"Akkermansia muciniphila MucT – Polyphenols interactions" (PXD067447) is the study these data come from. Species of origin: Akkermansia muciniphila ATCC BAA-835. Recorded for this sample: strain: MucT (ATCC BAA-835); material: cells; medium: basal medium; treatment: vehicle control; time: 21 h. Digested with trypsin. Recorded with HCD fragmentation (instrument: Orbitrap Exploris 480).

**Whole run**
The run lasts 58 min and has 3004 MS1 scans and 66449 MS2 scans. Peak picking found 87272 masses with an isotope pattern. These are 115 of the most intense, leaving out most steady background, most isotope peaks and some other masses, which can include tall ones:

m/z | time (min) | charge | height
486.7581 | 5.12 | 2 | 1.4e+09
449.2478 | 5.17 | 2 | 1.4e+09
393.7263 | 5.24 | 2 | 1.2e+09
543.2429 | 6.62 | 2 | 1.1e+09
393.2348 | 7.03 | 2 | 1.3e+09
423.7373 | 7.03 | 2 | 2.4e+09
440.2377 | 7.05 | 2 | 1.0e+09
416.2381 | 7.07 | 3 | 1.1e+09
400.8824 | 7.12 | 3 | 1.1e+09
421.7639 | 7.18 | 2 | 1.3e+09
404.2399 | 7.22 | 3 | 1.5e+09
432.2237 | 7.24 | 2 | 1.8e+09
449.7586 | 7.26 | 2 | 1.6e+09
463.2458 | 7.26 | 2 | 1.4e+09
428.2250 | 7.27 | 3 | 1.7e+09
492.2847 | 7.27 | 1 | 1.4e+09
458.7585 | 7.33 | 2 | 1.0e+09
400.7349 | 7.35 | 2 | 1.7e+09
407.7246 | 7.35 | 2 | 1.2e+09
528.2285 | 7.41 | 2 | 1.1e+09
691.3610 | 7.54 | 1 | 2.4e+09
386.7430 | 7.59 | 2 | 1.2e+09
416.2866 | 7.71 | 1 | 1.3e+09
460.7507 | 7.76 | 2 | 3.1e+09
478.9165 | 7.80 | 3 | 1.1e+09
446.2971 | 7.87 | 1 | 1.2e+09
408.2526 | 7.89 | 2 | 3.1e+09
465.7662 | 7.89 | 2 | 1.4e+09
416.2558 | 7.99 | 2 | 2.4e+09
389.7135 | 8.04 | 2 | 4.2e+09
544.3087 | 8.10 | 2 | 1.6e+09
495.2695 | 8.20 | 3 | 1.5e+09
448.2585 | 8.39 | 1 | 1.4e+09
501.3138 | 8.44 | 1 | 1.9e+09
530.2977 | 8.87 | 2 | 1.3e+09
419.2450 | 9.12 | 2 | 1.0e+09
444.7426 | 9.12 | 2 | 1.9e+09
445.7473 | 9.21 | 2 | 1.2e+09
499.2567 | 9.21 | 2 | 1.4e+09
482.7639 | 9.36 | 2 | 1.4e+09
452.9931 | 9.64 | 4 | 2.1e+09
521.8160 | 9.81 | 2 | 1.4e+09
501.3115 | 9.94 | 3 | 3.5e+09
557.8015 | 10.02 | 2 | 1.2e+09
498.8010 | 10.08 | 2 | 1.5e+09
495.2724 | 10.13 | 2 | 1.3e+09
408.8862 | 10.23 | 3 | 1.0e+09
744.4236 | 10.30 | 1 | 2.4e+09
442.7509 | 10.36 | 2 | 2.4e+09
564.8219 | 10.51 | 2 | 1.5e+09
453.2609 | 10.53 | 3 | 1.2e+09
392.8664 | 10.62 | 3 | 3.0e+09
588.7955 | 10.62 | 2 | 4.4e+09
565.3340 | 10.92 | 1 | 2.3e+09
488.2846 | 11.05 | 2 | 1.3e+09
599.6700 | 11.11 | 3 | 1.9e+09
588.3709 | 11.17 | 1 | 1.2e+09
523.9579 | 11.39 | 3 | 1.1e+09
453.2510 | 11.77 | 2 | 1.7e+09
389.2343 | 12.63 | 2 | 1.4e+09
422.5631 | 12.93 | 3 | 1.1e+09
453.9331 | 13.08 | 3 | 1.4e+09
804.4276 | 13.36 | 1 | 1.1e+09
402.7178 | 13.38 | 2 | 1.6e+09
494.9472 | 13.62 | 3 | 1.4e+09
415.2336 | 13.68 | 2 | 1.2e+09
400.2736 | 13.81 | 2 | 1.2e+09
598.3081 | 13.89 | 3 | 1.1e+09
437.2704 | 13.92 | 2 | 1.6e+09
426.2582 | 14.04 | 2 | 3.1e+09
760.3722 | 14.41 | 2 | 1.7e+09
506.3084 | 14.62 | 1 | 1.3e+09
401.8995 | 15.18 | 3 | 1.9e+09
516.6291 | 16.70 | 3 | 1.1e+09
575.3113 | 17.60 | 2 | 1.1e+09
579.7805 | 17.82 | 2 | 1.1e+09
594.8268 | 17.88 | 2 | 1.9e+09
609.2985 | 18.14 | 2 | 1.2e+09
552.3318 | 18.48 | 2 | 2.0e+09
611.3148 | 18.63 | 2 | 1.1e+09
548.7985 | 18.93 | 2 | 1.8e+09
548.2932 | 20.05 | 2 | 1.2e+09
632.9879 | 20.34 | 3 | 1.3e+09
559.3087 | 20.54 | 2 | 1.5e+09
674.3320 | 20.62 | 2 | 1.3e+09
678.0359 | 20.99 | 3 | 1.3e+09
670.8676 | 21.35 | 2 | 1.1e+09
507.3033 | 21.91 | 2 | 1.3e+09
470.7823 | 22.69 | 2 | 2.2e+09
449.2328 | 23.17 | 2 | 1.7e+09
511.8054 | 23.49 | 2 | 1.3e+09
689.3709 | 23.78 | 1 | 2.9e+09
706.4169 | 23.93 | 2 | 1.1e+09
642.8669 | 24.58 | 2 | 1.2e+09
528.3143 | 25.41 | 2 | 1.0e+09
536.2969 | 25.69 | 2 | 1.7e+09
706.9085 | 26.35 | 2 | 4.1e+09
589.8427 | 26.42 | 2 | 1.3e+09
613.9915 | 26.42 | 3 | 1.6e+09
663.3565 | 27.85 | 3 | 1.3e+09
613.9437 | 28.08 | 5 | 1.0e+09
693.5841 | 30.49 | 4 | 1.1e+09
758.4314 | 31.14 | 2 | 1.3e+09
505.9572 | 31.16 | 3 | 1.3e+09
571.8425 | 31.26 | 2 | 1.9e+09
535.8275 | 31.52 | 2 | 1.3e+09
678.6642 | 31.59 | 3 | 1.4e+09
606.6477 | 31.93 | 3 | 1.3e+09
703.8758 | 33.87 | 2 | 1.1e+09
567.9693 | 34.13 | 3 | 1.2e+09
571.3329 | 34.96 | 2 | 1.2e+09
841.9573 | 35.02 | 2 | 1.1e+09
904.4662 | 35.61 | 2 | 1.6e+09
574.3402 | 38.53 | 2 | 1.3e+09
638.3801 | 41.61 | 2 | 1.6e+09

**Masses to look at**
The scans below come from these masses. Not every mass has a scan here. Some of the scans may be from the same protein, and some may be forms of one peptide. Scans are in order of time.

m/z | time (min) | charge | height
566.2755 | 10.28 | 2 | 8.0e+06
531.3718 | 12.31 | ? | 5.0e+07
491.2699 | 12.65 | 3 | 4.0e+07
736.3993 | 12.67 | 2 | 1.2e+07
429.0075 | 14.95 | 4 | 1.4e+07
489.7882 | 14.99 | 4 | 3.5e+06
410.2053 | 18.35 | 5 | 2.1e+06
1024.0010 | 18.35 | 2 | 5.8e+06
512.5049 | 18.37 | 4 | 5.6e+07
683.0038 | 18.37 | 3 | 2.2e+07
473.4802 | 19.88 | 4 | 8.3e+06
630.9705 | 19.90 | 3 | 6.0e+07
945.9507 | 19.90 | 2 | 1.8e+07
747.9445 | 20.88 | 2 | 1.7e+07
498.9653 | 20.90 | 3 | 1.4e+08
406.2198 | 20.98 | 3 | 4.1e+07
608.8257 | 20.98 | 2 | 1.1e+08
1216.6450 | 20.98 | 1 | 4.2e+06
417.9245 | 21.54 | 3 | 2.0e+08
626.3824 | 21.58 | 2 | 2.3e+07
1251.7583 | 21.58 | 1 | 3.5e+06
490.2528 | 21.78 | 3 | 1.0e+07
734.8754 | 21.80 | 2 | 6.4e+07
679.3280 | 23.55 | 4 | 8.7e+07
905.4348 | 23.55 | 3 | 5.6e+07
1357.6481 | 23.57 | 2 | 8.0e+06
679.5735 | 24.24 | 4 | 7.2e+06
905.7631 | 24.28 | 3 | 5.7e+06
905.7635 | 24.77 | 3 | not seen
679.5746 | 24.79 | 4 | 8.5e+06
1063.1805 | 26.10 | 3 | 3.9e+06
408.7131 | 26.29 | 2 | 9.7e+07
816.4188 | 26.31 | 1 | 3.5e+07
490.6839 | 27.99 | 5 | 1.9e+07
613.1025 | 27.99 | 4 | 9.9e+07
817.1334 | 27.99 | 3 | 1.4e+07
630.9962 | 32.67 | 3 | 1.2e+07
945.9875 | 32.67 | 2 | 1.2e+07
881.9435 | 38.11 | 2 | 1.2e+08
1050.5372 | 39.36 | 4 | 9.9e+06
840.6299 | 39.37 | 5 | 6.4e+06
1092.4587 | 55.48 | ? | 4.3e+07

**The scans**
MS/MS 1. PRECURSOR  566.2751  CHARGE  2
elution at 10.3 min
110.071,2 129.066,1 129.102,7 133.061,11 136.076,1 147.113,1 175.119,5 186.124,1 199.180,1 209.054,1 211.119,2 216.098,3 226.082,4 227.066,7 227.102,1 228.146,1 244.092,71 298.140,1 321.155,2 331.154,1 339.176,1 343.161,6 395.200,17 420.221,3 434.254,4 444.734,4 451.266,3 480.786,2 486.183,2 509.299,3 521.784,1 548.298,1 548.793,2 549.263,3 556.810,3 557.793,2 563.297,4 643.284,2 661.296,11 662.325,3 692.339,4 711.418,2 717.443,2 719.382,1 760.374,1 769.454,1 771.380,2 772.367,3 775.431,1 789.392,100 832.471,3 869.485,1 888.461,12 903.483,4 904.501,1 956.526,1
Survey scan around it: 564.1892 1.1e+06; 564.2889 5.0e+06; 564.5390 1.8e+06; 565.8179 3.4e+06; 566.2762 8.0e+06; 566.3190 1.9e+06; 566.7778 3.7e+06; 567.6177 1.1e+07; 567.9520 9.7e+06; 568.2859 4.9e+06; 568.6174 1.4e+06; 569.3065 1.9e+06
Ions assigned:
147.113  y1
434.254  y3
563.297  y4
692.339  y5
789.392  y6
395.200  y6(2+)
888.461  y7
444.734  y7(2+)
244.092  b2
343.161  b3
129.102  y1-18
771.380  y6-18
772.367  y6-17
226.082  b2-18
227.066  b2-17
216.098  a2
227.102  int. PE
643.284  int. PEEMR
Top hit: DQVPEEMRK
P(correct): 99%
From: Sulfatase (Amuc_1074, B2UR15)

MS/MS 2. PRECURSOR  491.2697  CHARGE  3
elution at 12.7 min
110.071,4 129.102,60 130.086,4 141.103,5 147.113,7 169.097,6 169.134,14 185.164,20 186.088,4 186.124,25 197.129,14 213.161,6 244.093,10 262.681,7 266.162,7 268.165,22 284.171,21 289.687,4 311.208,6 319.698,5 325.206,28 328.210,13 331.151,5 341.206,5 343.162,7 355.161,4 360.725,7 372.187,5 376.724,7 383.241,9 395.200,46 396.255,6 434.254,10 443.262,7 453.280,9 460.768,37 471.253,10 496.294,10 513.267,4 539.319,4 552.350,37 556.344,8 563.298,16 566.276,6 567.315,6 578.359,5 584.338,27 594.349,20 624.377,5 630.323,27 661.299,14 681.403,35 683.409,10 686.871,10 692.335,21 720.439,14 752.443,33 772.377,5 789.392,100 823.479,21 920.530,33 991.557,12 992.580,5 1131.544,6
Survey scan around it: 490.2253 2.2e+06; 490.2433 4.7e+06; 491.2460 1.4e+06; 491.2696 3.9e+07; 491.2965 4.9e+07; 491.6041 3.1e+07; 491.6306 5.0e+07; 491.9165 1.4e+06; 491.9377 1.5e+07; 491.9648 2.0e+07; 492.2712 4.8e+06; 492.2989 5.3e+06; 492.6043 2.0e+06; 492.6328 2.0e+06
Against scan 1, the neutral mass is about 340.25 Da heavier. The peaks in common include that scan's y1, y3, y4, y5, y6 and y6(2+). Shifted by that mass: scan 1's b2 to 584.338 (b5 here), b3 to 683.409 (b6 here).
Ions assigned:
147.113  y1
434.254  y3
563.298  y4
692.335  y5
789.392  y6
395.200  y6(2+)
1131.544  y9
566.276  y9(2+)
630.323  y10(2+)
686.871  y11(2+)
213.161  b2
584.338  b5
683.409  b6
129.102  y1-18
130.086  y1-17
567.315  b5-17
185.164  a2
556.344  a5
343.162  int. DQV
372.187  int. KDQ
471.253  int. KDQV
Top hit: VLKDQVPEEMRK
P(correct): 99%
From: Sulfatase (Amuc_1074, B2UR15)
Looks chimeric with: VGKPVAPAAGQLVHK/3 at m/z 491.30, with y2 284.171, y3 383.241, b6 552.350, y6 681.403, b8 720.439, y7 752.443, y8 823.479, y9 920.530

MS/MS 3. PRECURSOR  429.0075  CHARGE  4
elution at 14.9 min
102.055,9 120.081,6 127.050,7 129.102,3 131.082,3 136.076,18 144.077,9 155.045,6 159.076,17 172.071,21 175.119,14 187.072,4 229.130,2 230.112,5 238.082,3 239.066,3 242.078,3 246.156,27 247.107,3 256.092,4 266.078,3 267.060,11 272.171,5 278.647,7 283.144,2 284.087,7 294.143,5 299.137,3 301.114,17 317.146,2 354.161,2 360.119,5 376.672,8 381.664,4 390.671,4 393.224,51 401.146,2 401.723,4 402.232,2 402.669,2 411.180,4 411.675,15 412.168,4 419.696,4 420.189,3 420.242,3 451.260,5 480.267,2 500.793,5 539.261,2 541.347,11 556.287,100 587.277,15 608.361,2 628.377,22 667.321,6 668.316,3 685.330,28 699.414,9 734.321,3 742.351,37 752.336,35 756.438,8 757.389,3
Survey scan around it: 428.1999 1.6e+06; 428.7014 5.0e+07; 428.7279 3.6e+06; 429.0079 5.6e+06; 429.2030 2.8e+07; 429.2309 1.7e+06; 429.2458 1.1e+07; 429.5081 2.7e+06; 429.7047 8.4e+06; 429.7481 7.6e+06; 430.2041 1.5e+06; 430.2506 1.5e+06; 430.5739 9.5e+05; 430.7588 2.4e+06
Ions assigned:
175.119  y1
480.267  y4
608.361  y5
401.723  y7(2+)
451.260  y8(2+)
500.793  y9(2+)
120.081  imm. F
Top hit: NKPFLLVVGHKAPHR
P(correct): 90%
From: Sulfatase (Amuc_1074, B2UR15)
Looks chimeric with: TGASLGVPR/2 at m/z 429.25, with b2 159.076, b3 230.112, y2 272.171, b4 317.146, y5 541.347, y6 628.377, y7 699.414, y8 756.438

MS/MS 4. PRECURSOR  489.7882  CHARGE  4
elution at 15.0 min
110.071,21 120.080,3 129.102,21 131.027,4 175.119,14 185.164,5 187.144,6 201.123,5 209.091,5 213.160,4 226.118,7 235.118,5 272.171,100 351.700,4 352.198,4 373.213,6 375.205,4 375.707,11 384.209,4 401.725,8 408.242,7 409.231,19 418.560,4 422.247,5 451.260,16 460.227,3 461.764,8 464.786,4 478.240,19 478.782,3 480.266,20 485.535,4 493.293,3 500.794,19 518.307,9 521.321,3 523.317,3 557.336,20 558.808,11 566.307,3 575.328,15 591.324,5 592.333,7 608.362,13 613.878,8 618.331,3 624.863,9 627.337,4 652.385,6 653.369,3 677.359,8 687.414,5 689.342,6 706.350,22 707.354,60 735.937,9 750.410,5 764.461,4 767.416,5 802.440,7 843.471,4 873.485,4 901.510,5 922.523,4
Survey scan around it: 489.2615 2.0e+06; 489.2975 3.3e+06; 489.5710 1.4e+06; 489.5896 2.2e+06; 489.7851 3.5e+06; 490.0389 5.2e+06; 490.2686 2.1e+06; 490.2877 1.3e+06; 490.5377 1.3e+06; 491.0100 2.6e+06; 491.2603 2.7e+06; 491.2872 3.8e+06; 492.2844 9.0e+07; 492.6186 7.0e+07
Relative to scan 3, this peptide measures about 243.12 Da heavier. Recurring here: that scan's y1, y4, y5, y7(2+), y8(2+) and y9(2+).
Ions assigned:
175.119  y1
409.231  y3
480.266  y4
608.362  y5
373.213  y6(2+)
802.440  y7
401.725  y7(2+)
901.510  y8
451.260  y8(2+)
500.794  y9(2+)
557.336  y10(2+)
613.878  y11(2+)
687.414  y12(2+)
735.937  y13(2+)
843.471  b7
478.782  b8(2+)
226.118  b2-18
485.535  p-17(4+)
110.071  imm. H
120.080  imm. F
Top hit: DKNKPFLLVVGHKAPHR
P(correct): 98%
From: Sulfatase (Amuc_1074, B2UR15)

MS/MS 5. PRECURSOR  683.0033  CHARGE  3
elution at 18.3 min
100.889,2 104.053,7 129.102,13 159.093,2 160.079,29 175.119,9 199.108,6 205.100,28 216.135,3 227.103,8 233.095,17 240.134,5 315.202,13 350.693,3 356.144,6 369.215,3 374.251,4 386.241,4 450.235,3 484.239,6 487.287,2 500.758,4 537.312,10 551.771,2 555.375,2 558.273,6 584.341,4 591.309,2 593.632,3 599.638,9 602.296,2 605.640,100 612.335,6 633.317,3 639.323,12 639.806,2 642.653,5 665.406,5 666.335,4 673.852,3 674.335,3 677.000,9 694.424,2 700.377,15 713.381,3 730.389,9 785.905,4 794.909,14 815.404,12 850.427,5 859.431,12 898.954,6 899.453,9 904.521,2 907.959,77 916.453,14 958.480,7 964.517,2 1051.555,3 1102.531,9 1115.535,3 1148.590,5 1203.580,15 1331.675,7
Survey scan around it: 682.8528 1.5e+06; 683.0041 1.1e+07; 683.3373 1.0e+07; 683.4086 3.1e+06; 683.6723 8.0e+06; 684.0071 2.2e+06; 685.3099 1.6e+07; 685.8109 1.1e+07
Ions assigned:
175.119  y1
374.251  y3
537.312  y4
700.377  y5
350.693  y5(2+)
815.404  y6
916.453  y7
1102.531  y8
551.771  y8(2+)
1203.580  y9
602.296  y9(2+)
1331.675  y10
666.335  y10(2+)
730.389  y11(2+)
794.909  y12(2+)
859.431  y13(2+)
907.959  y14(2+)
605.640  y14(3+)
958.480  y15(2+)
639.323  y15(3+)
233.095  b2
785.905  y12-18(2+)
850.427  y13-18(2+)
898.954  y14-18(2+)
205.100  a2
677.000  p-18(3+)
199.108  int. TP
227.103  int. PE
356.144  int. PEE
386.241  int. EKK
484.239  int. PEEK
487.287  int. EKKT
612.335  int. PEEKK
713.381  int. PEEKKT
104.053  imm. M
159.093  imm. W
899.453  y14-18(2+) isotope
Top hit: MTPEEKKTWTDYYAKR
P(correct): 99%
From: Sulfatase (Amuc_1074, B2UR15)

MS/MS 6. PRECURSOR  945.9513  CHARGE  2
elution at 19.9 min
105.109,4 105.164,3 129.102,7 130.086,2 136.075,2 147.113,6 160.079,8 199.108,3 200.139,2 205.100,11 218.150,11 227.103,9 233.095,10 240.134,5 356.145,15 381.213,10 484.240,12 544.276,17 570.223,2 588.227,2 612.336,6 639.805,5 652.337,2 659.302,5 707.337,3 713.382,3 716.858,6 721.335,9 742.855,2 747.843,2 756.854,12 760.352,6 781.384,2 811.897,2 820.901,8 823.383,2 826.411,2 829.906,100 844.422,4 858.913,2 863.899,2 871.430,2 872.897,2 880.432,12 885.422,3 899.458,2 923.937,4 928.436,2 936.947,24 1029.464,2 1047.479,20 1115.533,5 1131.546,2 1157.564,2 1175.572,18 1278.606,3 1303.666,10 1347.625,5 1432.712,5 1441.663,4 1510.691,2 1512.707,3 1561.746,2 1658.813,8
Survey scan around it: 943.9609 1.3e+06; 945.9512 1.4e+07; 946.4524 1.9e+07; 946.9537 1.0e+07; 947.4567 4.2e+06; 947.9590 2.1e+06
Relative to scan 5, this peptide measures about 156.10 Da lighter. Shared peaks include that scan's b2. Shifted by that mass: scan 5's y3 to 218.150 (y2 here), y4 to 381.213 (y3 here), y5 to 544.276 (y4 here), y6 to 659.302 (y5 here), y7 to 760.352 (y6 here).
Ions assigned:
147.113  y1
218.150  y2
381.213  y3
544.276  y4
659.302  y5
760.352  y6
1047.479  y8
1175.572  y9
1303.666  y10
652.337  y10(2+)
1432.712  y11
716.858  y11(2+)
1561.746  y12
781.384  y12(2+)
1658.813  y13
829.906  y13(2+)
880.432  y14(2+)
233.095  b2
588.227  b5
844.422  b7
1131.546  b9
1347.625  b11
1510.691  b12
872.897  b14(2+)
129.102  y1-18
130.086  y1-17
200.139  y2-18
1029.464  y8-18
1157.564  y9-18
820.901  y13-18(2+)
871.430  y14-18(2+)
570.223  b5-18
826.411  b7-18
928.436  b8-17
863.899  b14-18(2+)
205.100  a2
936.947  p-18(2+)
199.108  int. TP
227.103  int. PE
356.145  int. PEE
484.240  int. PEEK
612.336  int. PEEKK
713.382  int. PEEKKT
136.075  imm. Y
Top hit: MTPEEKKTWTDYYAK
P(correct): 99%
From: Sulfatase (Amuc_1074, B2UR15)

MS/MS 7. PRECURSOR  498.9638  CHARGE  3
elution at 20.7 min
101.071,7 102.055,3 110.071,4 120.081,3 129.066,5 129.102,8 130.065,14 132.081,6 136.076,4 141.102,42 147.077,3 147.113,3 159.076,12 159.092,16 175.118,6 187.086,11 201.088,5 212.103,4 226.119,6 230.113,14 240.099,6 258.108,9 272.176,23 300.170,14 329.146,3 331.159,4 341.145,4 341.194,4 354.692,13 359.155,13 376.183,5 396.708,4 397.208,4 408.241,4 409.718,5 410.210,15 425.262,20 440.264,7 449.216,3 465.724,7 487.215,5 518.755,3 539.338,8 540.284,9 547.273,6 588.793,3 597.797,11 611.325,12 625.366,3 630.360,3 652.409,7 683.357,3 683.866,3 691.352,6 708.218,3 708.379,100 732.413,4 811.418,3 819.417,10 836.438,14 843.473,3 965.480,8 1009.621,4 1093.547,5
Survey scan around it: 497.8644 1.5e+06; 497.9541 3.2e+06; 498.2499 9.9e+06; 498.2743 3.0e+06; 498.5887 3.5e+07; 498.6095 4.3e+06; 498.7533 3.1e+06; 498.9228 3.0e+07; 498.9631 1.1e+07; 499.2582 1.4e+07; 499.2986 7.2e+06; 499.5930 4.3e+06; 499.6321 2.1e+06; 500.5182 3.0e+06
Relative to scan 4, the neutral mass is about 461.25 Da lighter. The peaks in common include that scan's b7. Moved by the same mass: scan 4's y5 to 147.113 (y1 here), y7 to 341.194 (y3 here), y8 to 440.264 (y4 here).
Ions assigned:
147.113  y1
341.194  y3
440.264  y4
539.338  y5
652.409  y6
1009.621  y9
843.473  b7
129.102  y1-18
226.119  b2-18
341.145  b3-17
110.071  imm. H
120.081  imm. F
Top hit: DKNKPFLLVVGHK
P(correct): 90%
From: Sulfatase (Amuc_1074, B2UR15)

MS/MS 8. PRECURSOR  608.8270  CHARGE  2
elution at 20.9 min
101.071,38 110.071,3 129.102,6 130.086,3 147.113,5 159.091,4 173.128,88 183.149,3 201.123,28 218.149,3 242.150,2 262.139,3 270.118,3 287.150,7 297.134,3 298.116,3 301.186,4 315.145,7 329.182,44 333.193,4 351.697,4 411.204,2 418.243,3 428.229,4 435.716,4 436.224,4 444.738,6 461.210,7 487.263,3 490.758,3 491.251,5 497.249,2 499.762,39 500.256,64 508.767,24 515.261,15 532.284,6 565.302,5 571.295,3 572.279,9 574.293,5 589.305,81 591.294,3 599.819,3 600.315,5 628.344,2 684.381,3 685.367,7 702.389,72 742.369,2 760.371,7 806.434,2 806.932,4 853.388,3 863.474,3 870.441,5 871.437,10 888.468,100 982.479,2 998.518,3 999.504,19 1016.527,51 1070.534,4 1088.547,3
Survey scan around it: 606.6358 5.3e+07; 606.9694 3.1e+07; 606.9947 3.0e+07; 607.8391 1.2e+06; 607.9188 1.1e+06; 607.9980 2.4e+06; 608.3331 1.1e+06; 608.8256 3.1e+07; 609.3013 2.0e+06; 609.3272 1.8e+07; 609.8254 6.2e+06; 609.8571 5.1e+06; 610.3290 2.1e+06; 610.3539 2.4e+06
Ions assigned:
147.113  y1
262.139  y2
418.243  y3
532.284  y4
589.305  y5
702.389  y6
351.697  y6(2+)
888.468  y7
444.738  y7(2+)
1016.527  y8
508.767  y8(2+)
201.123  b2
329.182  b3
515.261  b4
628.344  b5
685.367  b6
1070.534  b9
129.102  y1-18
130.086  y1-17
571.295  y5-18
572.279  y5-17
684.381  y6-18
871.437  y7-17
436.224  y7-17(2+)
998.518  y8-18
999.504  y8-17
499.762  y8-18(2+)
500.256  y8-17(2+)
497.249  b4-18
173.128  a2
301.186  a3
487.263  a4
599.819  p-18(2+)
600.315  p-17(2+)
242.150  int. IQ
287.150  int. QW-28
315.145  int. QW
428.229  int. IQW
101.071  imm. Q
159.091  imm. W
Top hit: SIQWLGNRDK
P(correct): 99%
From: Sulfatase (Amuc_1074, B2UR15)

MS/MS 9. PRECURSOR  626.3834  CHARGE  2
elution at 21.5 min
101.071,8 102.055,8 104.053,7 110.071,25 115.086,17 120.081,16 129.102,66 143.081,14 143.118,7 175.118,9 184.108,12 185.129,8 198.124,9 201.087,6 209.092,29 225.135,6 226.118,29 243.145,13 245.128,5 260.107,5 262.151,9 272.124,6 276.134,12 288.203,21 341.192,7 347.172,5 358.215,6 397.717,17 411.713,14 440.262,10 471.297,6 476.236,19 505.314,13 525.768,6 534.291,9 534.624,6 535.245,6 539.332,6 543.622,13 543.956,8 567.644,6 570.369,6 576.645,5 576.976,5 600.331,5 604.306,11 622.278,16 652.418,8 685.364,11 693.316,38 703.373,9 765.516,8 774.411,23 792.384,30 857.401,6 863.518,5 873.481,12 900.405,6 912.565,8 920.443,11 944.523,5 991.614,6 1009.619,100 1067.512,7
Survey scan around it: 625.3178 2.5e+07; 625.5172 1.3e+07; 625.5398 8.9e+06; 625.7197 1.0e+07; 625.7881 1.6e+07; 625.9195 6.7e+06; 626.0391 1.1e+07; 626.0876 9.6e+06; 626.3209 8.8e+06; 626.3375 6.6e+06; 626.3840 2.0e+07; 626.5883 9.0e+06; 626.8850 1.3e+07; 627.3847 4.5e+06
Compared with scan 7, this peptide measures about 243.12 Da lighter. Shared peaks include scan 7's y3, y4, y5, y6 and y9.
Ions assigned:
341.192  y3
440.262  y4
539.332  y5
652.418  y6
912.565  y8
1009.619  y9
505.314  y9(2+)
243.145  b2
129.102  y1-18
225.135  b2-18
226.118  b2-17
358.215  int. PFL
471.297  int. PFLL
570.369  int. PFLLV
110.071  imm. H
120.081  imm. F
Top hit: NKPFLLVVGHK
P(correct): 99%
From: Sulfatase (Amuc_1074, B2UR15)
Looks chimeric with: IAFQVASGTDSR/2 at m/z 626.32, with y1 175.118, b2 185.129, y2 262.151, y5 535.245, y6 622.278, y7 693.316, b8 774.411, y8 792.384, y9 920.443, y10 1067.512

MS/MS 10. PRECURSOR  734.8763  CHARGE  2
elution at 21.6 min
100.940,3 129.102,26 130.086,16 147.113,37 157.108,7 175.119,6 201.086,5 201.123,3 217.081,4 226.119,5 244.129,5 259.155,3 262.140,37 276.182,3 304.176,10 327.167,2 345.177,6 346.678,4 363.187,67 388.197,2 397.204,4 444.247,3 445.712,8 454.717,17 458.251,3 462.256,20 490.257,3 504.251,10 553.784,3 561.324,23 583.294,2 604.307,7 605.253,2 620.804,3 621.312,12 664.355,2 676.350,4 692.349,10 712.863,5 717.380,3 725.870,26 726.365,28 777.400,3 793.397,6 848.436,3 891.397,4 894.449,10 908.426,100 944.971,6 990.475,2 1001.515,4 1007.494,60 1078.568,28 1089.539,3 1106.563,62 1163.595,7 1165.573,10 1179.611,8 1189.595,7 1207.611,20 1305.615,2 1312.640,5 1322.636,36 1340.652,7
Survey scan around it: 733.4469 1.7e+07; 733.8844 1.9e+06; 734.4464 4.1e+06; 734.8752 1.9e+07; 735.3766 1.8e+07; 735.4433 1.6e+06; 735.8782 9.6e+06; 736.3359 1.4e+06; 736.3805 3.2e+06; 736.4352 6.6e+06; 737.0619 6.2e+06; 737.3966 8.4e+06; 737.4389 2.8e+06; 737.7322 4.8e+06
Ions assigned:
147.113  y1
262.140  y2
363.187  y3
462.256  y4
561.324  y5
676.350  y6
777.400  y7
848.436  y8
1165.573  y11
583.294  y11(2+)
1312.640  y12
304.176  b2
458.251  b4
621.312  b5
692.349  b6
346.678  b6(2+)
793.397  b7
397.204  b7(2+)
908.426  b8
454.717  b8(2+)
1007.494  b9
504.251  b9(2+)
1106.563  b10
553.784  b10(2+)
1207.611  b11
604.307  b11(2+)
1322.636  b12
129.102  y1-18
130.086  y1-17
244.129  y2-18
345.177  y3-18
444.247  y4-18
388.197  b7-18(2+)
891.397  b8-17
445.712  b8-18(2+)
990.475  b9-17
1089.539  b10-17
1189.595  b11-18
1305.615  b12-17
276.182  a2
664.355  a6
1078.568  a10
1179.611  a11
725.870  p-18(2+)
726.365  p-17(2+)
201.123  int. VT
217.081  int. TD
605.253  int. PGYATD
Top hit: RFPGYATDVVTDK
P(correct): 99%
From: Sulfatase (Amuc_1074, B2UR15)

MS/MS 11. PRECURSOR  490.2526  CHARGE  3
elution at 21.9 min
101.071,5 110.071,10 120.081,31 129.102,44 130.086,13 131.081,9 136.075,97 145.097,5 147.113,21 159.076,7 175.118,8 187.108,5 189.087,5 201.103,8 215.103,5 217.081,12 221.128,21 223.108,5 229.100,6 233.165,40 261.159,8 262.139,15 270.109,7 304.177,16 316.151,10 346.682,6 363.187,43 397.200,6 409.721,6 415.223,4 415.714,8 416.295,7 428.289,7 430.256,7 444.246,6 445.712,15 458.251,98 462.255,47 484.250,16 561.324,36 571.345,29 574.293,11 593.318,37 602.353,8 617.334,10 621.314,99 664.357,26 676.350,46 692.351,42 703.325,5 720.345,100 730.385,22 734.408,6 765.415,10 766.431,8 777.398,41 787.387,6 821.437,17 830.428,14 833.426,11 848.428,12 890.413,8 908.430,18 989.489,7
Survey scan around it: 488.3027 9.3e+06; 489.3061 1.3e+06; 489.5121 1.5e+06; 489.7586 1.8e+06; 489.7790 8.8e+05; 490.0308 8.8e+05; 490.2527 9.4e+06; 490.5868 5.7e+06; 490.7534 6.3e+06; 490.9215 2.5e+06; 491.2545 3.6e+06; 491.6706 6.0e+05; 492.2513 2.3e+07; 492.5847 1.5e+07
Same neutral mass as scan 10, in a different charge state and at about the same time. Recurring here: scan 10's y1, y2, y3, y4, y5, y6, y7 and y8.
Ions assigned:
147.113  y1
262.139  y2
363.187  y3
462.255  y4
561.324  y5
676.350  y6
777.398  y7
848.428  y8
304.177  b2
458.251  b4
621.314  b5
692.351  b6
346.682  b6(2+)
397.200  b7(2+)
908.430  b8
129.102  y1-18
130.086  y1-17
444.246  y4-18
830.428  y8-18
415.714  y8-18(2+)
890.413  b8-18
445.712  b8-18(2+)
989.489  b9-18
430.256  a4
593.318  a5
664.357  a6
484.250  p-18(3+)
187.108  int. DV-28
189.087  int. TD-28
215.103  int. DV
217.081  int. TD
316.151  int. TDV
120.081  imm. F
136.075  imm. Y
Top hit: RFPGYATDVVTDK
P(correct): 99%
From: Sulfatase (Amuc_1074, B2UR15)

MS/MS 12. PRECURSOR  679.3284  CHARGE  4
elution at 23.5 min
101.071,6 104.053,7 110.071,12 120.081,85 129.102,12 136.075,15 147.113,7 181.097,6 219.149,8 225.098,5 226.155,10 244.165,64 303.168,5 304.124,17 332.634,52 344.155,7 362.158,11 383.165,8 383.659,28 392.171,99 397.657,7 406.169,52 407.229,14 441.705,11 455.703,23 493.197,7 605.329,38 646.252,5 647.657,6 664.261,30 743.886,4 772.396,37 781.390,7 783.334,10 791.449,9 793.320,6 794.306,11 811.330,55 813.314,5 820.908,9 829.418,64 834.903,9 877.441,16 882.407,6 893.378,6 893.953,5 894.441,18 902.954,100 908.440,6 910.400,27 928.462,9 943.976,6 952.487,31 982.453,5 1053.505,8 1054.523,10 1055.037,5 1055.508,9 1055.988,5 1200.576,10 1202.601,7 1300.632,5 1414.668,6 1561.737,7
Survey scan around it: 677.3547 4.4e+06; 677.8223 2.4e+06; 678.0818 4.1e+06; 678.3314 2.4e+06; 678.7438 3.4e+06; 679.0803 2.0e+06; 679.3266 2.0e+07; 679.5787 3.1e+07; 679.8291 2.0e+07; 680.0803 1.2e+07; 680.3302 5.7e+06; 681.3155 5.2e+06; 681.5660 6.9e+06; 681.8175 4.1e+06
Ions assigned:
147.113  y1
244.165  y2
407.229  y3
605.329  y5
303.168  y5(2+)
877.441  y8
1202.601  y11
743.886  y13(2+)
772.396  y14(2+)
829.418  y15(2+)
902.954  y16(2+)
952.487  y17(2+)
1054.523  y19(2+)
225.098  b2
362.158  b3
493.197  b4
304.124  b5(2+)
664.261  b6
332.634  b6(2+)
811.330  b7
406.169  b7(2+)
910.400  b8
455.703  b8(2+)
129.102  y1-18
226.155  y2-18
820.908  y15-17(2+)
893.953  y16-18(2+)
894.441  y16-17(2+)
943.976  y17-17(2+)
646.252  b6-18
793.320  b7-18
794.306  b7-17
397.657  b7-17(2+)
893.378  b8-17
982.453  b18-18(2+)
783.334  a7
882.407  a8
101.071  imm. Q
104.053  imm. M
110.071  imm. H
120.081  imm. F
136.075  imm. Y
Top hit: HSHMNGFVFNGQRPLDGSQPTYPK
P(correct): 99%
From: Sulfatase (Amuc_1074, B2UR15)

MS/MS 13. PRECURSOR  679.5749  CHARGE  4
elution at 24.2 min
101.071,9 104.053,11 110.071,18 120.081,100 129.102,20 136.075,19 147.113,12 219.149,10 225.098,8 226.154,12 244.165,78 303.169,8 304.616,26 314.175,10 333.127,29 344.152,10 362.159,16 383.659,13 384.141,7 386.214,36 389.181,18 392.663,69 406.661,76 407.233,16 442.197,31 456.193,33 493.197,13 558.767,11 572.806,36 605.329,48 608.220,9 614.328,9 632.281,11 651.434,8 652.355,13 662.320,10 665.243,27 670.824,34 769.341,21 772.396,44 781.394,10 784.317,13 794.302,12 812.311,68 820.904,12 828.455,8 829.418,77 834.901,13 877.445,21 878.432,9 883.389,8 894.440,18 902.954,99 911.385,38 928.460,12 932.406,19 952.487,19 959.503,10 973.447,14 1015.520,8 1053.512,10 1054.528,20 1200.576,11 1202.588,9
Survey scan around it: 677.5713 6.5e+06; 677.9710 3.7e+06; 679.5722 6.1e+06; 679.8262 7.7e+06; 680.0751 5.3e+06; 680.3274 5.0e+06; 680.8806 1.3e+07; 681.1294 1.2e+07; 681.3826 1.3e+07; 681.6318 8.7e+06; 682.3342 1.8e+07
Against scan 12, the neutral mass is about 0.99 Da heavier. Shared peaks include that scan's y5, y5(2+), y8, y14(2+), y15(2+), y16(2+), y17(2+) and y19(2+). Moved by the same mass, divided by the ion's charge: scan 12's b5(2+) to 304.616, b6 to 665.243, b6(2+) to 333.127, b7 to 812.311, b7(2+) to 406.661.
Ions assigned:
147.113  y1
244.165  y2
407.233  y3
605.329  y5
303.169  y5(2+)
877.445  y8
772.396  y14(2+)
829.418  y15(2+)
902.954  y16(2+)
952.487  y17(2+)
1054.528  y19(2+)
225.098  b2
362.159  b3
493.197  b4
608.220  b5
304.616  b5(2+)
665.243  b6
333.127  b6(2+)
812.311  b7
406.661  b7(2+)
911.385  b8
456.193  b8(2+)
129.102  y1-18
226.154  y2-18
820.904  y15-17(2+)
894.440  y16-17(2+)
794.302  b7-18
784.317  a7
883.389  a8
101.071  imm. Q
104.053  imm. M
110.071  imm. H
120.081  imm. F
136.075  imm. Y
Top hit: HSHMN[Deamidated]GFVFNGQRPLDGSQPTYPK
P(correct): 99%
From: Sulfatase (Amuc_1074, B2UR15)

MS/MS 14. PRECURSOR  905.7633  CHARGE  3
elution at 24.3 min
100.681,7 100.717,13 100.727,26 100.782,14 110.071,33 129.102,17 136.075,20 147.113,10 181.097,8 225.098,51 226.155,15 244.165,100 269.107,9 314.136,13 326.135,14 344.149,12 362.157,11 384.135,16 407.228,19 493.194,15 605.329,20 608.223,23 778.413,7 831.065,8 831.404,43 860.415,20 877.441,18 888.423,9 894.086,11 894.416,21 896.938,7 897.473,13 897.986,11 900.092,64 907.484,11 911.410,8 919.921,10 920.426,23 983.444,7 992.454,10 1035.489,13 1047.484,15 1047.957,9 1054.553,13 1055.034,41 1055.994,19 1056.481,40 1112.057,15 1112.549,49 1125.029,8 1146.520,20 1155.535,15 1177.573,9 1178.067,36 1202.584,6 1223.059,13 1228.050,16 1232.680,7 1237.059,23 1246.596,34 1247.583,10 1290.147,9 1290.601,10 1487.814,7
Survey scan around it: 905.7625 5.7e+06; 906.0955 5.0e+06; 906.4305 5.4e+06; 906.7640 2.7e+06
The same neutral mass as scan 13, in a different charge state and at about the same time. Shared peaks include scan 13's b3, b4, b5, y1, y2, y3, y5 and y8.
Ions assigned:
147.113  y1
244.165  y2
407.228  y3
605.329  y5
877.441  y8
1177.573  y21(2+)
831.065  y22(3+)
225.098  b2
362.157  b3
493.194  b4
608.223  b5
919.921  b16(2+)
129.102  y1-18
226.155  y2-18
860.415  y8-17
344.149  b3-18
911.410  b16-17(2+)
983.444  b18-17(2+)
1146.520  b21-17(2+)
1228.050  b22-17(2+)
900.092  p-17(3+)
269.107  int. HM
384.135  int. HMN[Deamidated]
110.071  imm. H
136.075  imm. Y
920.426  b16(2+) isotope
Top hit: HSHMN[Deamidated]GFVFNGQRPLDGSQPTYPK
P(correct): 75%
Not ruled out: HSHMNGFVFN[Deamidated]GQRPLDGSQPTYPK (confidence 10%)
Positional isomers that this scan does not fully resolve.
From: Sulfatase (Amuc_1074, B2UR15)

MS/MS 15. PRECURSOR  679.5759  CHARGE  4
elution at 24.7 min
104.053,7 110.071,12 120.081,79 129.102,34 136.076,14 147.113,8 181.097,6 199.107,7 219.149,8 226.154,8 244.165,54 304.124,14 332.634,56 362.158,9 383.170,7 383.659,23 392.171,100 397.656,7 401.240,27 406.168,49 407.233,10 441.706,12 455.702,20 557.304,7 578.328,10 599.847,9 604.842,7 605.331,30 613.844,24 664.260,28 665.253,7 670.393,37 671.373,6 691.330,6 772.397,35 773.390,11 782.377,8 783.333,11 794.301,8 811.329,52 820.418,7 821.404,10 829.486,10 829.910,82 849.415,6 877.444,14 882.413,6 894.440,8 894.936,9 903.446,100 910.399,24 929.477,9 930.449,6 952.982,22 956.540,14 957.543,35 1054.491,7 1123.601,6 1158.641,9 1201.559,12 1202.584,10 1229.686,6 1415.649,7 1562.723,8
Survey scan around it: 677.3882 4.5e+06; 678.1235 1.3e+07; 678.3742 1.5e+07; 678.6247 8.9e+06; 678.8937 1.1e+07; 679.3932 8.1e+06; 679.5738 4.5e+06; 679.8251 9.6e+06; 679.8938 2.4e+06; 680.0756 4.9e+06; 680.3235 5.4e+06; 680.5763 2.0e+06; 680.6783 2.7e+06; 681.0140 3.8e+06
Same precursor as scan 13. A modification may sit on another residue here, which would move the fragments between the two sites. Recurring here: scan 13's b3, y1, y2, y3, y5, y8 and y14(2+).
Ions assigned:
147.113  y1
244.165  y2
407.233  y3
605.331  y5
820.418  y7
877.444  y8
772.397  y14(2+)
829.910  y15(2+)
903.446  y16(2+)
952.982  y17(2+)
362.158  b3
304.124  b5(2+)
664.260  b6
332.634  b6(2+)
811.329  b7
406.168  b7(2+)
910.399  b8
455.702  b8(2+)
129.102  y1-18
226.154  y2-18
821.404  y15-17(2+)
894.440  y16-18(2+)
894.936  y16-17(2+)
794.301  b7-17
397.656  b7-17(2+)
783.333  a7
181.097  int. PT-18
199.107  int. PT
104.053  imm. M
110.071  imm. H
120.081  imm. F
136.076  imm. Y
Top hit: HSHMNGFVFN[Deamidated]GQRPLDGSQPTYPK
P(correct): 98%
From: Sulfatase (Amuc_1074, B2UR15)

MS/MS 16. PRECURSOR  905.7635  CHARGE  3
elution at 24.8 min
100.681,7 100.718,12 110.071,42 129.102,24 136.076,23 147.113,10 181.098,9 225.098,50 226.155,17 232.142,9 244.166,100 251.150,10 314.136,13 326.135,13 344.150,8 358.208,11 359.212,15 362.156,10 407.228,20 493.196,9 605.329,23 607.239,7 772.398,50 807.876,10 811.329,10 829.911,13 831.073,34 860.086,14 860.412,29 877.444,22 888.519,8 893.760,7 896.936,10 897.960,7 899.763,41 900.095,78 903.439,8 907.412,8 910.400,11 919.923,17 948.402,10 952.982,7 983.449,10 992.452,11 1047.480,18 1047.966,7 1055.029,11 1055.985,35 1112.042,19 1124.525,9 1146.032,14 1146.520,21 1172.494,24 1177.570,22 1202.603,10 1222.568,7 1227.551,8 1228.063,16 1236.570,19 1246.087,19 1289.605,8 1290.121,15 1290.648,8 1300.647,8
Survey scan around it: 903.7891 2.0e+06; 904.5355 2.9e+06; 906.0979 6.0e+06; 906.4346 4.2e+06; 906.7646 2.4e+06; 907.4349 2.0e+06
Same neutral mass as scan 13, in a different charge state. A modification may sit on another residue here, which would move the fragments between the two sites. Shared peaks include that scan's b3, b4, y1, y2, y3, y5, y8 and y14(2+).
Ions assigned:
147.113  y1
244.166  y2
407.228  y3
605.329  y5
877.444  y8
992.452  y9
1202.603  y11
772.398  y14(2+)
829.911  y15(2+)
903.439  y16(2+)
952.982  y17(2+)
1055.029  y19(2+)
1112.042  y20(2+)
1177.570  y21(2+)
1246.087  y22(2+)
1289.605  y23(2+)
225.098  b2
362.156  b3
493.196  b4
607.239  b5
811.329  b7
910.400  b8
1172.494  b10
919.923  b16(2+)
1055.985  b19(2+)
1236.570  b22(2+)
129.102  y1-18
226.155  y2-18
860.412  y8-17
344.150  b3-18
983.449  b18-17(2+)
1047.480  b19-17(2+)
1146.032  b21-18(2+)
1146.520  b21-17(2+)
1227.551  b22-18(2+)
1228.063  b22-17(2+)
899.763  p-18(3+)
900.095  p-17(3+)
110.071  imm. H
136.076  imm. Y
Top hit: HSHMNGFVFN[Deamidated]GQRPLDGSQPTYPK
P(correct): 99%
From: Sulfatase (Amuc_1074, B2UR15)

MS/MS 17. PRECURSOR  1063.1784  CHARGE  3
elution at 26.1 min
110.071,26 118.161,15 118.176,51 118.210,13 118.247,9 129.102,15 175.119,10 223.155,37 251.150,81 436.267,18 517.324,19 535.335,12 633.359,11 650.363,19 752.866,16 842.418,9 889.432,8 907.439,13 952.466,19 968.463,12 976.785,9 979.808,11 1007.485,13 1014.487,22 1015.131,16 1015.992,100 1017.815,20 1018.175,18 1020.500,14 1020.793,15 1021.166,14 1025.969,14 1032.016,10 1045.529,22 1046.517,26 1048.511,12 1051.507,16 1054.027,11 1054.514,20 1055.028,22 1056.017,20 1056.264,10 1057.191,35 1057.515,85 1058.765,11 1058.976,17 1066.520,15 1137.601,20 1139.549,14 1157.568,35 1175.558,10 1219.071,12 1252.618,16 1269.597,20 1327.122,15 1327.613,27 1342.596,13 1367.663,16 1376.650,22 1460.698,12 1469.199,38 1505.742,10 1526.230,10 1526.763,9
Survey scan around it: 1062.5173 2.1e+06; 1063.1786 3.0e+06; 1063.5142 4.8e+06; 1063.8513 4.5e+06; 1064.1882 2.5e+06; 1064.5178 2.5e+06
Ions assigned:
633.359  y5
1137.601  y9
1252.618  y10
1367.663  y11
752.866  y12(2+)
1015.992  y17(2+)
1066.520  y18(2+)
1175.558  y20(2+)
1219.071  y21(2+)
1269.597  y22(2+)
1327.122  y23(2+)
1376.650  y24(2+)
1469.199  y26(2+)
979.808  y26(3+)
251.150  b2
436.267  b4
535.335  b5
650.363  b6
1157.568  b11
842.418  b16(2+)
968.463  b18(2+)
1025.969  b19(2+)
129.102  y1-18
1007.485  y17-17(2+)
1460.698  y26-17(2+)
517.324  b5-18
1139.549  b11-18
223.155  a2
1057.191  p-18(3+)
1057.515  p-17(3+)
110.071  imm. H
1327.613  y23(2+) isotope
Top hit: HLGKVDTSSMTPPANFHDDYANRPEFLK
P(correct): 90%
From: Sulfatase (Amuc_1074, B2UR15)

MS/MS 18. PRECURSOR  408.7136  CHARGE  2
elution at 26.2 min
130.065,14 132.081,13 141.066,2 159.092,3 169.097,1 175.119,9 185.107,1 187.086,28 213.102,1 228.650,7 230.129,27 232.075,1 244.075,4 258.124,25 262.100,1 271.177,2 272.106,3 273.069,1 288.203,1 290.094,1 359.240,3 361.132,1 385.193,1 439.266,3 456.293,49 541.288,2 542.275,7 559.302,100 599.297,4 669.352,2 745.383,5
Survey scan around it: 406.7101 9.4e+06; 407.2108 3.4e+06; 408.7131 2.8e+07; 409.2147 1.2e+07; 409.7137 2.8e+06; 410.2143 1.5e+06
Ions assigned:
175.119  y1
288.203  y2
359.240  y3
456.293  y4
228.650  y4(2+)
559.302  y5
745.383  y6
258.124  b2
361.132  b3
271.177  y2-17
439.266  y4-17
542.275  y5-17
230.129  a2
169.097  int. PA
262.100  int. WC-28
272.106  int. CPA
290.094  int. WC
385.193  int. CPAL
159.092  imm. W
Top hit: AWCPALR
P(correct): 99%
From: Sulfatase (Amuc_1074, B2UR15)

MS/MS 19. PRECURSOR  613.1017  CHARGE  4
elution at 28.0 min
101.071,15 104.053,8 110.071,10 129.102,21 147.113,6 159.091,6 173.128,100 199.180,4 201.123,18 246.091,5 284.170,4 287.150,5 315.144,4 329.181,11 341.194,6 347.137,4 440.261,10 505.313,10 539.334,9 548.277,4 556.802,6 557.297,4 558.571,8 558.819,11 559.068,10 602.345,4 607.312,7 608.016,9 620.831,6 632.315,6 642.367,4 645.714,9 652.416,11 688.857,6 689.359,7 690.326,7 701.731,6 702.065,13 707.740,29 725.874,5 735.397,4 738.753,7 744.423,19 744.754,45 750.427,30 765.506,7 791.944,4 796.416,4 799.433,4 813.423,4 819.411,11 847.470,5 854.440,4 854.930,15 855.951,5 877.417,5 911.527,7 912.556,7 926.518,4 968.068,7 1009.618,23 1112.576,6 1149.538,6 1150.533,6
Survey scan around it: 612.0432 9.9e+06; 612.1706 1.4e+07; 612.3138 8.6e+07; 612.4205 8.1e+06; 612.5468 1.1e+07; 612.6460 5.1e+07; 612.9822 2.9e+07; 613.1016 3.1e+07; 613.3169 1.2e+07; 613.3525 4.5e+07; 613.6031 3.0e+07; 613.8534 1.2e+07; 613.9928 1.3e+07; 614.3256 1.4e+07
Relative to scan 7, the neutral mass is about 954.51 Da heavier. Recurring here: that scan's y1, y3, y4, y5, y6 and y9.
Ions assigned:
147.113  y1
284.170  y2
341.194  y3
440.261  y4
539.334  y5
652.416  y6
765.506  y7
912.556  y8
1009.618  y9
505.313  y9(2+)
911.527  y16(2+)
608.016  y16(3+)
968.068  y17(2+)
645.714  y17(3+)
707.740  y18(3+)
750.427  y19(3+)
201.123  b2
329.181  b3
129.102  y1-18
173.128  a2
287.150  int. QW-28
315.144  int. QW
101.071  imm. Q
110.071  imm. H
159.091  imm. W
Top hit: SIQWLGNRDKNKPFLLVVGHK
P(correct): 99%
From: Sulfatase (Amuc_1074, B2UR15)

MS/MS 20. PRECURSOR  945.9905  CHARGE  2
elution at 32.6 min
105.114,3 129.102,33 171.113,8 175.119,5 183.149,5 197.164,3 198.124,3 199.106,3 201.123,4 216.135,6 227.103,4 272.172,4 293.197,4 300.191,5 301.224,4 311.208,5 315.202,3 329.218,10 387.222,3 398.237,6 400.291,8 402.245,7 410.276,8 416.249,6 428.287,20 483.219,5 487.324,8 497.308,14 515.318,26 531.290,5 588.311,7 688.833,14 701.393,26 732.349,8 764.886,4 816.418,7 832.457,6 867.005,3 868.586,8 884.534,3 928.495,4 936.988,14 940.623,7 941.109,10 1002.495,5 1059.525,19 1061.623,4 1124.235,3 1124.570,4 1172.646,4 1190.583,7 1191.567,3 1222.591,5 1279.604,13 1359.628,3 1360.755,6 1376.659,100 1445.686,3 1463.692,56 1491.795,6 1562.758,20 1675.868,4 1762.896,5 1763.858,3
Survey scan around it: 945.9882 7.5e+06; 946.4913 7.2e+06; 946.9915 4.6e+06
Ions assigned:
175.119  y1
402.245  y3
531.290  y4
588.311  y5
701.393  y6
816.418  y7
1002.495  y8
1059.525  y9
1222.591  y10
1279.604  y11
1376.659  y12
688.833  y12(2+)
1463.692  y13
732.349  y13(2+)
1562.758  y14
216.135  b2
329.218  b3
428.287  b4
515.318  b5
832.457  b8
1190.583  b11
1359.628  y12-17
1445.686  y13-18
198.124  b2-18
199.106  b2-17
311.208  b3-18
410.276  b4-18
497.308  b5-18
301.224  a3
400.291  a4
487.324  a5
936.988  p-18(2+)
171.113  int. LG
201.123  int. SI
300.191  int. SIV
387.222  int. SIVS
Top hit: KSIVSPGYGWDLGELNR
P(correct): 99%
From: Sulfatase (Amuc_1074, B2UR15)

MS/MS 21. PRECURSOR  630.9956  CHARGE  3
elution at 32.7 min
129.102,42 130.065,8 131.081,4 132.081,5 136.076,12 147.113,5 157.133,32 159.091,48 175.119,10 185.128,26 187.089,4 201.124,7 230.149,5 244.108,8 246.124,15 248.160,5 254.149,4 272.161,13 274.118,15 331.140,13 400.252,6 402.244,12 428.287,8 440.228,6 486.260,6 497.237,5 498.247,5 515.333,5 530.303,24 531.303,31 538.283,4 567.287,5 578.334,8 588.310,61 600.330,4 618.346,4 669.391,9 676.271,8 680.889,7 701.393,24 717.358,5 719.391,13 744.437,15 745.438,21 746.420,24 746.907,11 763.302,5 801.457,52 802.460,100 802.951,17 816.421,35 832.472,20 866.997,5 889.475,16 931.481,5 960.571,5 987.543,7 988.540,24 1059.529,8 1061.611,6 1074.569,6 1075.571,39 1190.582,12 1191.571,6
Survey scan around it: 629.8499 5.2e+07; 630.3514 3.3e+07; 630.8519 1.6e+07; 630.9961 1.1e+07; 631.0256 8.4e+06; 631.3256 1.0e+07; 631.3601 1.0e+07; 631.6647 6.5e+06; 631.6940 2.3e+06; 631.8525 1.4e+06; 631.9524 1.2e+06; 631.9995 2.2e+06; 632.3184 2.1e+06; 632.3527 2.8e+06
The same neutral mass as scan 20, in a different charge state and at about the same time. Shared peaks include that scan's b4, b11, y1, y3, y5, y6, y7 and y9.
Ions assigned:
175.119  y1
402.244  y3
588.310  y5
701.393  y6
816.421  y7
1059.529  y9
428.287  b4
669.391  b7
889.475  b9
538.283  b10(2+)
1190.582  b11
676.271  int. PGYGWD
136.076  imm. Y
159.091  imm. W
Top hit: KSIVSPGYGWDLGELNR
P(correct): 99%
From: Sulfatase (Amuc_1074, B2UR15)
Looks chimeric with: ALSWGITGANLR/2 at m/z 629.85, with b2 185.128, b3 272.161, y5 530.303, y7 744.437, y8 801.457, y9 987.543, y10 1074.569

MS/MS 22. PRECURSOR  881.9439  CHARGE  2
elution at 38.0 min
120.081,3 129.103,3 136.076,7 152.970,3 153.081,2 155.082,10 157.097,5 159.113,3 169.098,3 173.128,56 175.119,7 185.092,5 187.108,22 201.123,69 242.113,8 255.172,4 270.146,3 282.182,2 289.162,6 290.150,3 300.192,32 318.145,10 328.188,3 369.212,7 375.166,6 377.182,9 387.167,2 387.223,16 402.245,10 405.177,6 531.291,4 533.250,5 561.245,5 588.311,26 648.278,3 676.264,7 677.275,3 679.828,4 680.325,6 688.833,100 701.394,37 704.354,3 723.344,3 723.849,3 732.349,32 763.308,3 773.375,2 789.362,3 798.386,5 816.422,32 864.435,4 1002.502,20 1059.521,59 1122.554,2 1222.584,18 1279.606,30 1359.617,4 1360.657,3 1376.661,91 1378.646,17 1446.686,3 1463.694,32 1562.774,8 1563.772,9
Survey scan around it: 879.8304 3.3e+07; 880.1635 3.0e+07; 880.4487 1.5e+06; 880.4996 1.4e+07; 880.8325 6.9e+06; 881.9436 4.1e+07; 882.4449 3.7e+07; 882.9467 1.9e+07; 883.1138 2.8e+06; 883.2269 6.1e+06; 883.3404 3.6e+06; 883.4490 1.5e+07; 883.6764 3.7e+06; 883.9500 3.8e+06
Against scan 21, the neutral mass is about 128.09 Da lighter. Recurring here: that scan's y1, y3, y5, y6, y7 and y9. Shifted by that mass: that scan's b4 to 300.192 (b3 here).
Ions assigned:
175.119  y1
289.162  y2
402.245  y3
531.291  y4
588.311  y5
701.394  y6
816.422  y7
1002.502  y8
1059.521  y9
1222.584  y10
1279.606  y11
1376.661  y12
688.833  y12(2+)
1463.694  y13
732.349  y13(2+)
201.123  b2
300.192  b3
387.223  b4
679.828  y12-18(2+)
680.325  y12-17(2+)
723.344  y13-18(2+)
773.375  y14-17(2+)
282.182  b3-18
369.212  b4-18
173.128  a2
155.082  int. PG
157.097  int. SP-28
159.113  int. VS-28
169.098  int. VS-18
185.092  int. SP
187.108  int. VS
242.113  int. SPG
318.145  int. PGY
375.166  int. PGYG
405.177  int. SPGY
561.245  int. PGYGW
136.076  imm. Y
723.849  y13-18(2+) isotope
Top hit: SIVSPGYGWDLGELNR
P(correct): 99%
From: Sulfatase (Amuc_1074, B2UR15)

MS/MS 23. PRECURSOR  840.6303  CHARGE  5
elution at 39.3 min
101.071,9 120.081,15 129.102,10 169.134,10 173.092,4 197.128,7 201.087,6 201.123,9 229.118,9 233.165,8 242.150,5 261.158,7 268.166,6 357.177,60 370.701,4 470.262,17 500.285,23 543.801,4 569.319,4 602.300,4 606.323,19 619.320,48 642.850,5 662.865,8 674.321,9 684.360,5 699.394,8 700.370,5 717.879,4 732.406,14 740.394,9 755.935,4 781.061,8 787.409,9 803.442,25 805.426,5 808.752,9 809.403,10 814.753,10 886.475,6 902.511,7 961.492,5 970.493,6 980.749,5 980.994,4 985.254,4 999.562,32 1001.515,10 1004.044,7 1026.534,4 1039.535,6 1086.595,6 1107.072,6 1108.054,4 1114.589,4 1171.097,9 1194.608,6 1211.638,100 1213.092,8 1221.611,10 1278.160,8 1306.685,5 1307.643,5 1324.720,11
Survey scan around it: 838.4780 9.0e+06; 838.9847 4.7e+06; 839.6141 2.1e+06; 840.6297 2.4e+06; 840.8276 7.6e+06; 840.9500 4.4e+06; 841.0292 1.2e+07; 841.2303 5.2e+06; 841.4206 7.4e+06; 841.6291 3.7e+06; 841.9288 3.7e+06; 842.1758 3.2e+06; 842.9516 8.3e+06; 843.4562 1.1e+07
Ions assigned:
261.158  y2
619.320  y5
732.406  y6
803.442  y7
902.511  y8
999.562  y9
500.285  y9(2+)
1086.595  y10
543.801  y10(2+)
201.087  b2
700.370  b6
569.319  b10(2+)
642.850  b11(2+)
699.394  b12(2+)
755.935  b13(2+)
1107.072  b19(2+)
1171.097  b20(2+)
781.061  b20(3+)
1221.611  b21(2+)
814.753  b21(3+)
1278.160  b22(2+)
1306.685  b23(2+)
129.102  y1-18
602.300  y5-17
173.092  a2
169.134  int. PV-28
197.128  int. PV
268.166  int. PVA
101.071  imm. Q
120.081  imm. F
Top hit: AEENKKPNILFIITDDHAYQTLGTGNNDSPVALPNFNK
P(correct): 90%
From: Sulfatase (Amuc_1074, B2UR15)

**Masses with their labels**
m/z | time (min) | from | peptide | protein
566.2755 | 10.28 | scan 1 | DQVPEEMRK | Sulfatase (B2UR15)
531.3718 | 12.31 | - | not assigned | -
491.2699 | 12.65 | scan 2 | VLKDQVPEEMRK | Sulfatase (B2UR15)
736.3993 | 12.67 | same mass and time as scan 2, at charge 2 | VLKDQVPEEMRK | Sulfatase (B2UR15)
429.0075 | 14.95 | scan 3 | NKPFLLVVGHKAPHR | Sulfatase (B2UR15)
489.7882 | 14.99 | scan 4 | DKNKPFLLVVGHKAPHR | Sulfatase (B2UR15)
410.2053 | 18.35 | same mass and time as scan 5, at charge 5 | MTPEEKKTWTDYYAKR | Sulfatase (B2UR15)
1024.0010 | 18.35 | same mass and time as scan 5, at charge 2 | MTPEEKKTWTDYYAKR | Sulfatase (B2UR15)
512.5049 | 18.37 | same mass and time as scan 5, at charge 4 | MTPEEKKTWTDYYAKR | Sulfatase (B2UR15)
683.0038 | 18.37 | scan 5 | MTPEEKKTWTDYYAKR | Sulfatase (B2UR15)
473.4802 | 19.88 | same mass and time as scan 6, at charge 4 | MTPEEKKTWTDYYAK | Sulfatase (B2UR15)
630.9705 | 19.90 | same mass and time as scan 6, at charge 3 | MTPEEKKTWTDYYAK | Sulfatase (B2UR15)
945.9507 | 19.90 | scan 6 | MTPEEKKTWTDYYAK | Sulfatase (B2UR15)
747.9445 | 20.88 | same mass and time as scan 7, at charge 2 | DKNKPFLLVVGHK | Sulfatase (B2UR15)
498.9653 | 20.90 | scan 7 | DKNKPFLLVVGHK | Sulfatase (B2UR15)
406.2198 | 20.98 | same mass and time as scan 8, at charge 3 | SIQWLGNRDK | Sulfatase (B2UR15)
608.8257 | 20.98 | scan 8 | SIQWLGNRDK | Sulfatase (B2UR15)
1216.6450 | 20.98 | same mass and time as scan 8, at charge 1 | SIQWLGNRDK | Sulfatase (B2UR15)
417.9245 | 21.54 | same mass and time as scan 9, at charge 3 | NKPFLLVVGHK | Sulfatase (B2UR15)
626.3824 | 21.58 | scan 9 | NKPFLLVVGHK | Sulfatase (B2UR15)
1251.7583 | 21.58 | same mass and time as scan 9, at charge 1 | NKPFLLVVGHK | Sulfatase (B2UR15)
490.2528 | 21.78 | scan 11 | RFPGYATDVVTDK | Sulfatase (B2UR15)
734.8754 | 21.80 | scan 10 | RFPGYATDVVTDK | Sulfatase (B2UR15)
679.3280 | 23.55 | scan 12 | HSHMNGFVFNGQRPLDGSQPTYPK | Sulfatase (B2UR15)
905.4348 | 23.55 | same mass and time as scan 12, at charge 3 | HSHMNGFVFNGQRPLDGSQPTYPK | Sulfatase (B2UR15)
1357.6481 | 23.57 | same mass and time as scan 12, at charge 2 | HSHMNGFVFNGQRPLDGSQPTYPK | Sulfatase (B2UR15)
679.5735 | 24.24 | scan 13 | HSHMN[Deamidated]GFVFNGQRPLDGSQPTYPK | Sulfatase (B2UR15)
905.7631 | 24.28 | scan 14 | HSHMN[Deamidated]GFVFNGQRPLDGSQPTYPK (site uncertain) | Sulfatase (B2UR15)
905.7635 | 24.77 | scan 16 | HSHMNGFVFN[Deamidated]GQRPLDGSQPTYPK | Sulfatase (B2UR15)
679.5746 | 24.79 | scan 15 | HSHMNGFVFN[Deamidated]GQRPLDGSQPTYPK | Sulfatase (B2UR15)
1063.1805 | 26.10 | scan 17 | HLGKVDTSSMTPPANFHDDYANRPEFLK | Sulfatase (B2UR15)
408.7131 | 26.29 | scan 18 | AWCPALR | Sulfatase (B2UR15)
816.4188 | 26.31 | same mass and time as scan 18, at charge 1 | AWCPALR | Sulfatase (B2UR15)
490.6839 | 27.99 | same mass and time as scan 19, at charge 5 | SIQWLGNRDKNKPFLLVVGHK | Sulfatase (B2UR15)
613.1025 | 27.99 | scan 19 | SIQWLGNRDKNKPFLLVVGHK | Sulfatase (B2UR15)
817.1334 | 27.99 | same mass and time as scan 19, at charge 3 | SIQWLGNRDKNKPFLLVVGHK | Sulfatase (B2UR15)
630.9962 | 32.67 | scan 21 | KSIVSPGYGWDLGELNR | Sulfatase (B2UR15)
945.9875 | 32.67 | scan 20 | KSIVSPGYGWDLGELNR | Sulfatase (B2UR15)
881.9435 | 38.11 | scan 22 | SIVSPGYGWDLGELNR | Sulfatase (B2UR15)
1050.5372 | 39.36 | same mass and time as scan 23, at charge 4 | AEENKKPNILFIITDDHAYQTLGTGNNDSPVALPNFNK | Sulfatase (B2UR15)
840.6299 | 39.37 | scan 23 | AEENKKPNILFIITDDHAYQTLGTGNNDSPVALPNFNK | Sulfatase (B2UR15)
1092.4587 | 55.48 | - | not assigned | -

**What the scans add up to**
- Scans 1, 2, 3, 4, 5, 6, 7, 8, 9, 10, 11, 12, 13, 14, 15, 16, 17, 18, 19, 20, 21, 22 and 23: 17 peptides of Sulfatase (Amuc_1074, B2UR15). These scans cover residues 26-63, 93-116, 170-242 and 260-303 of its 552 residues.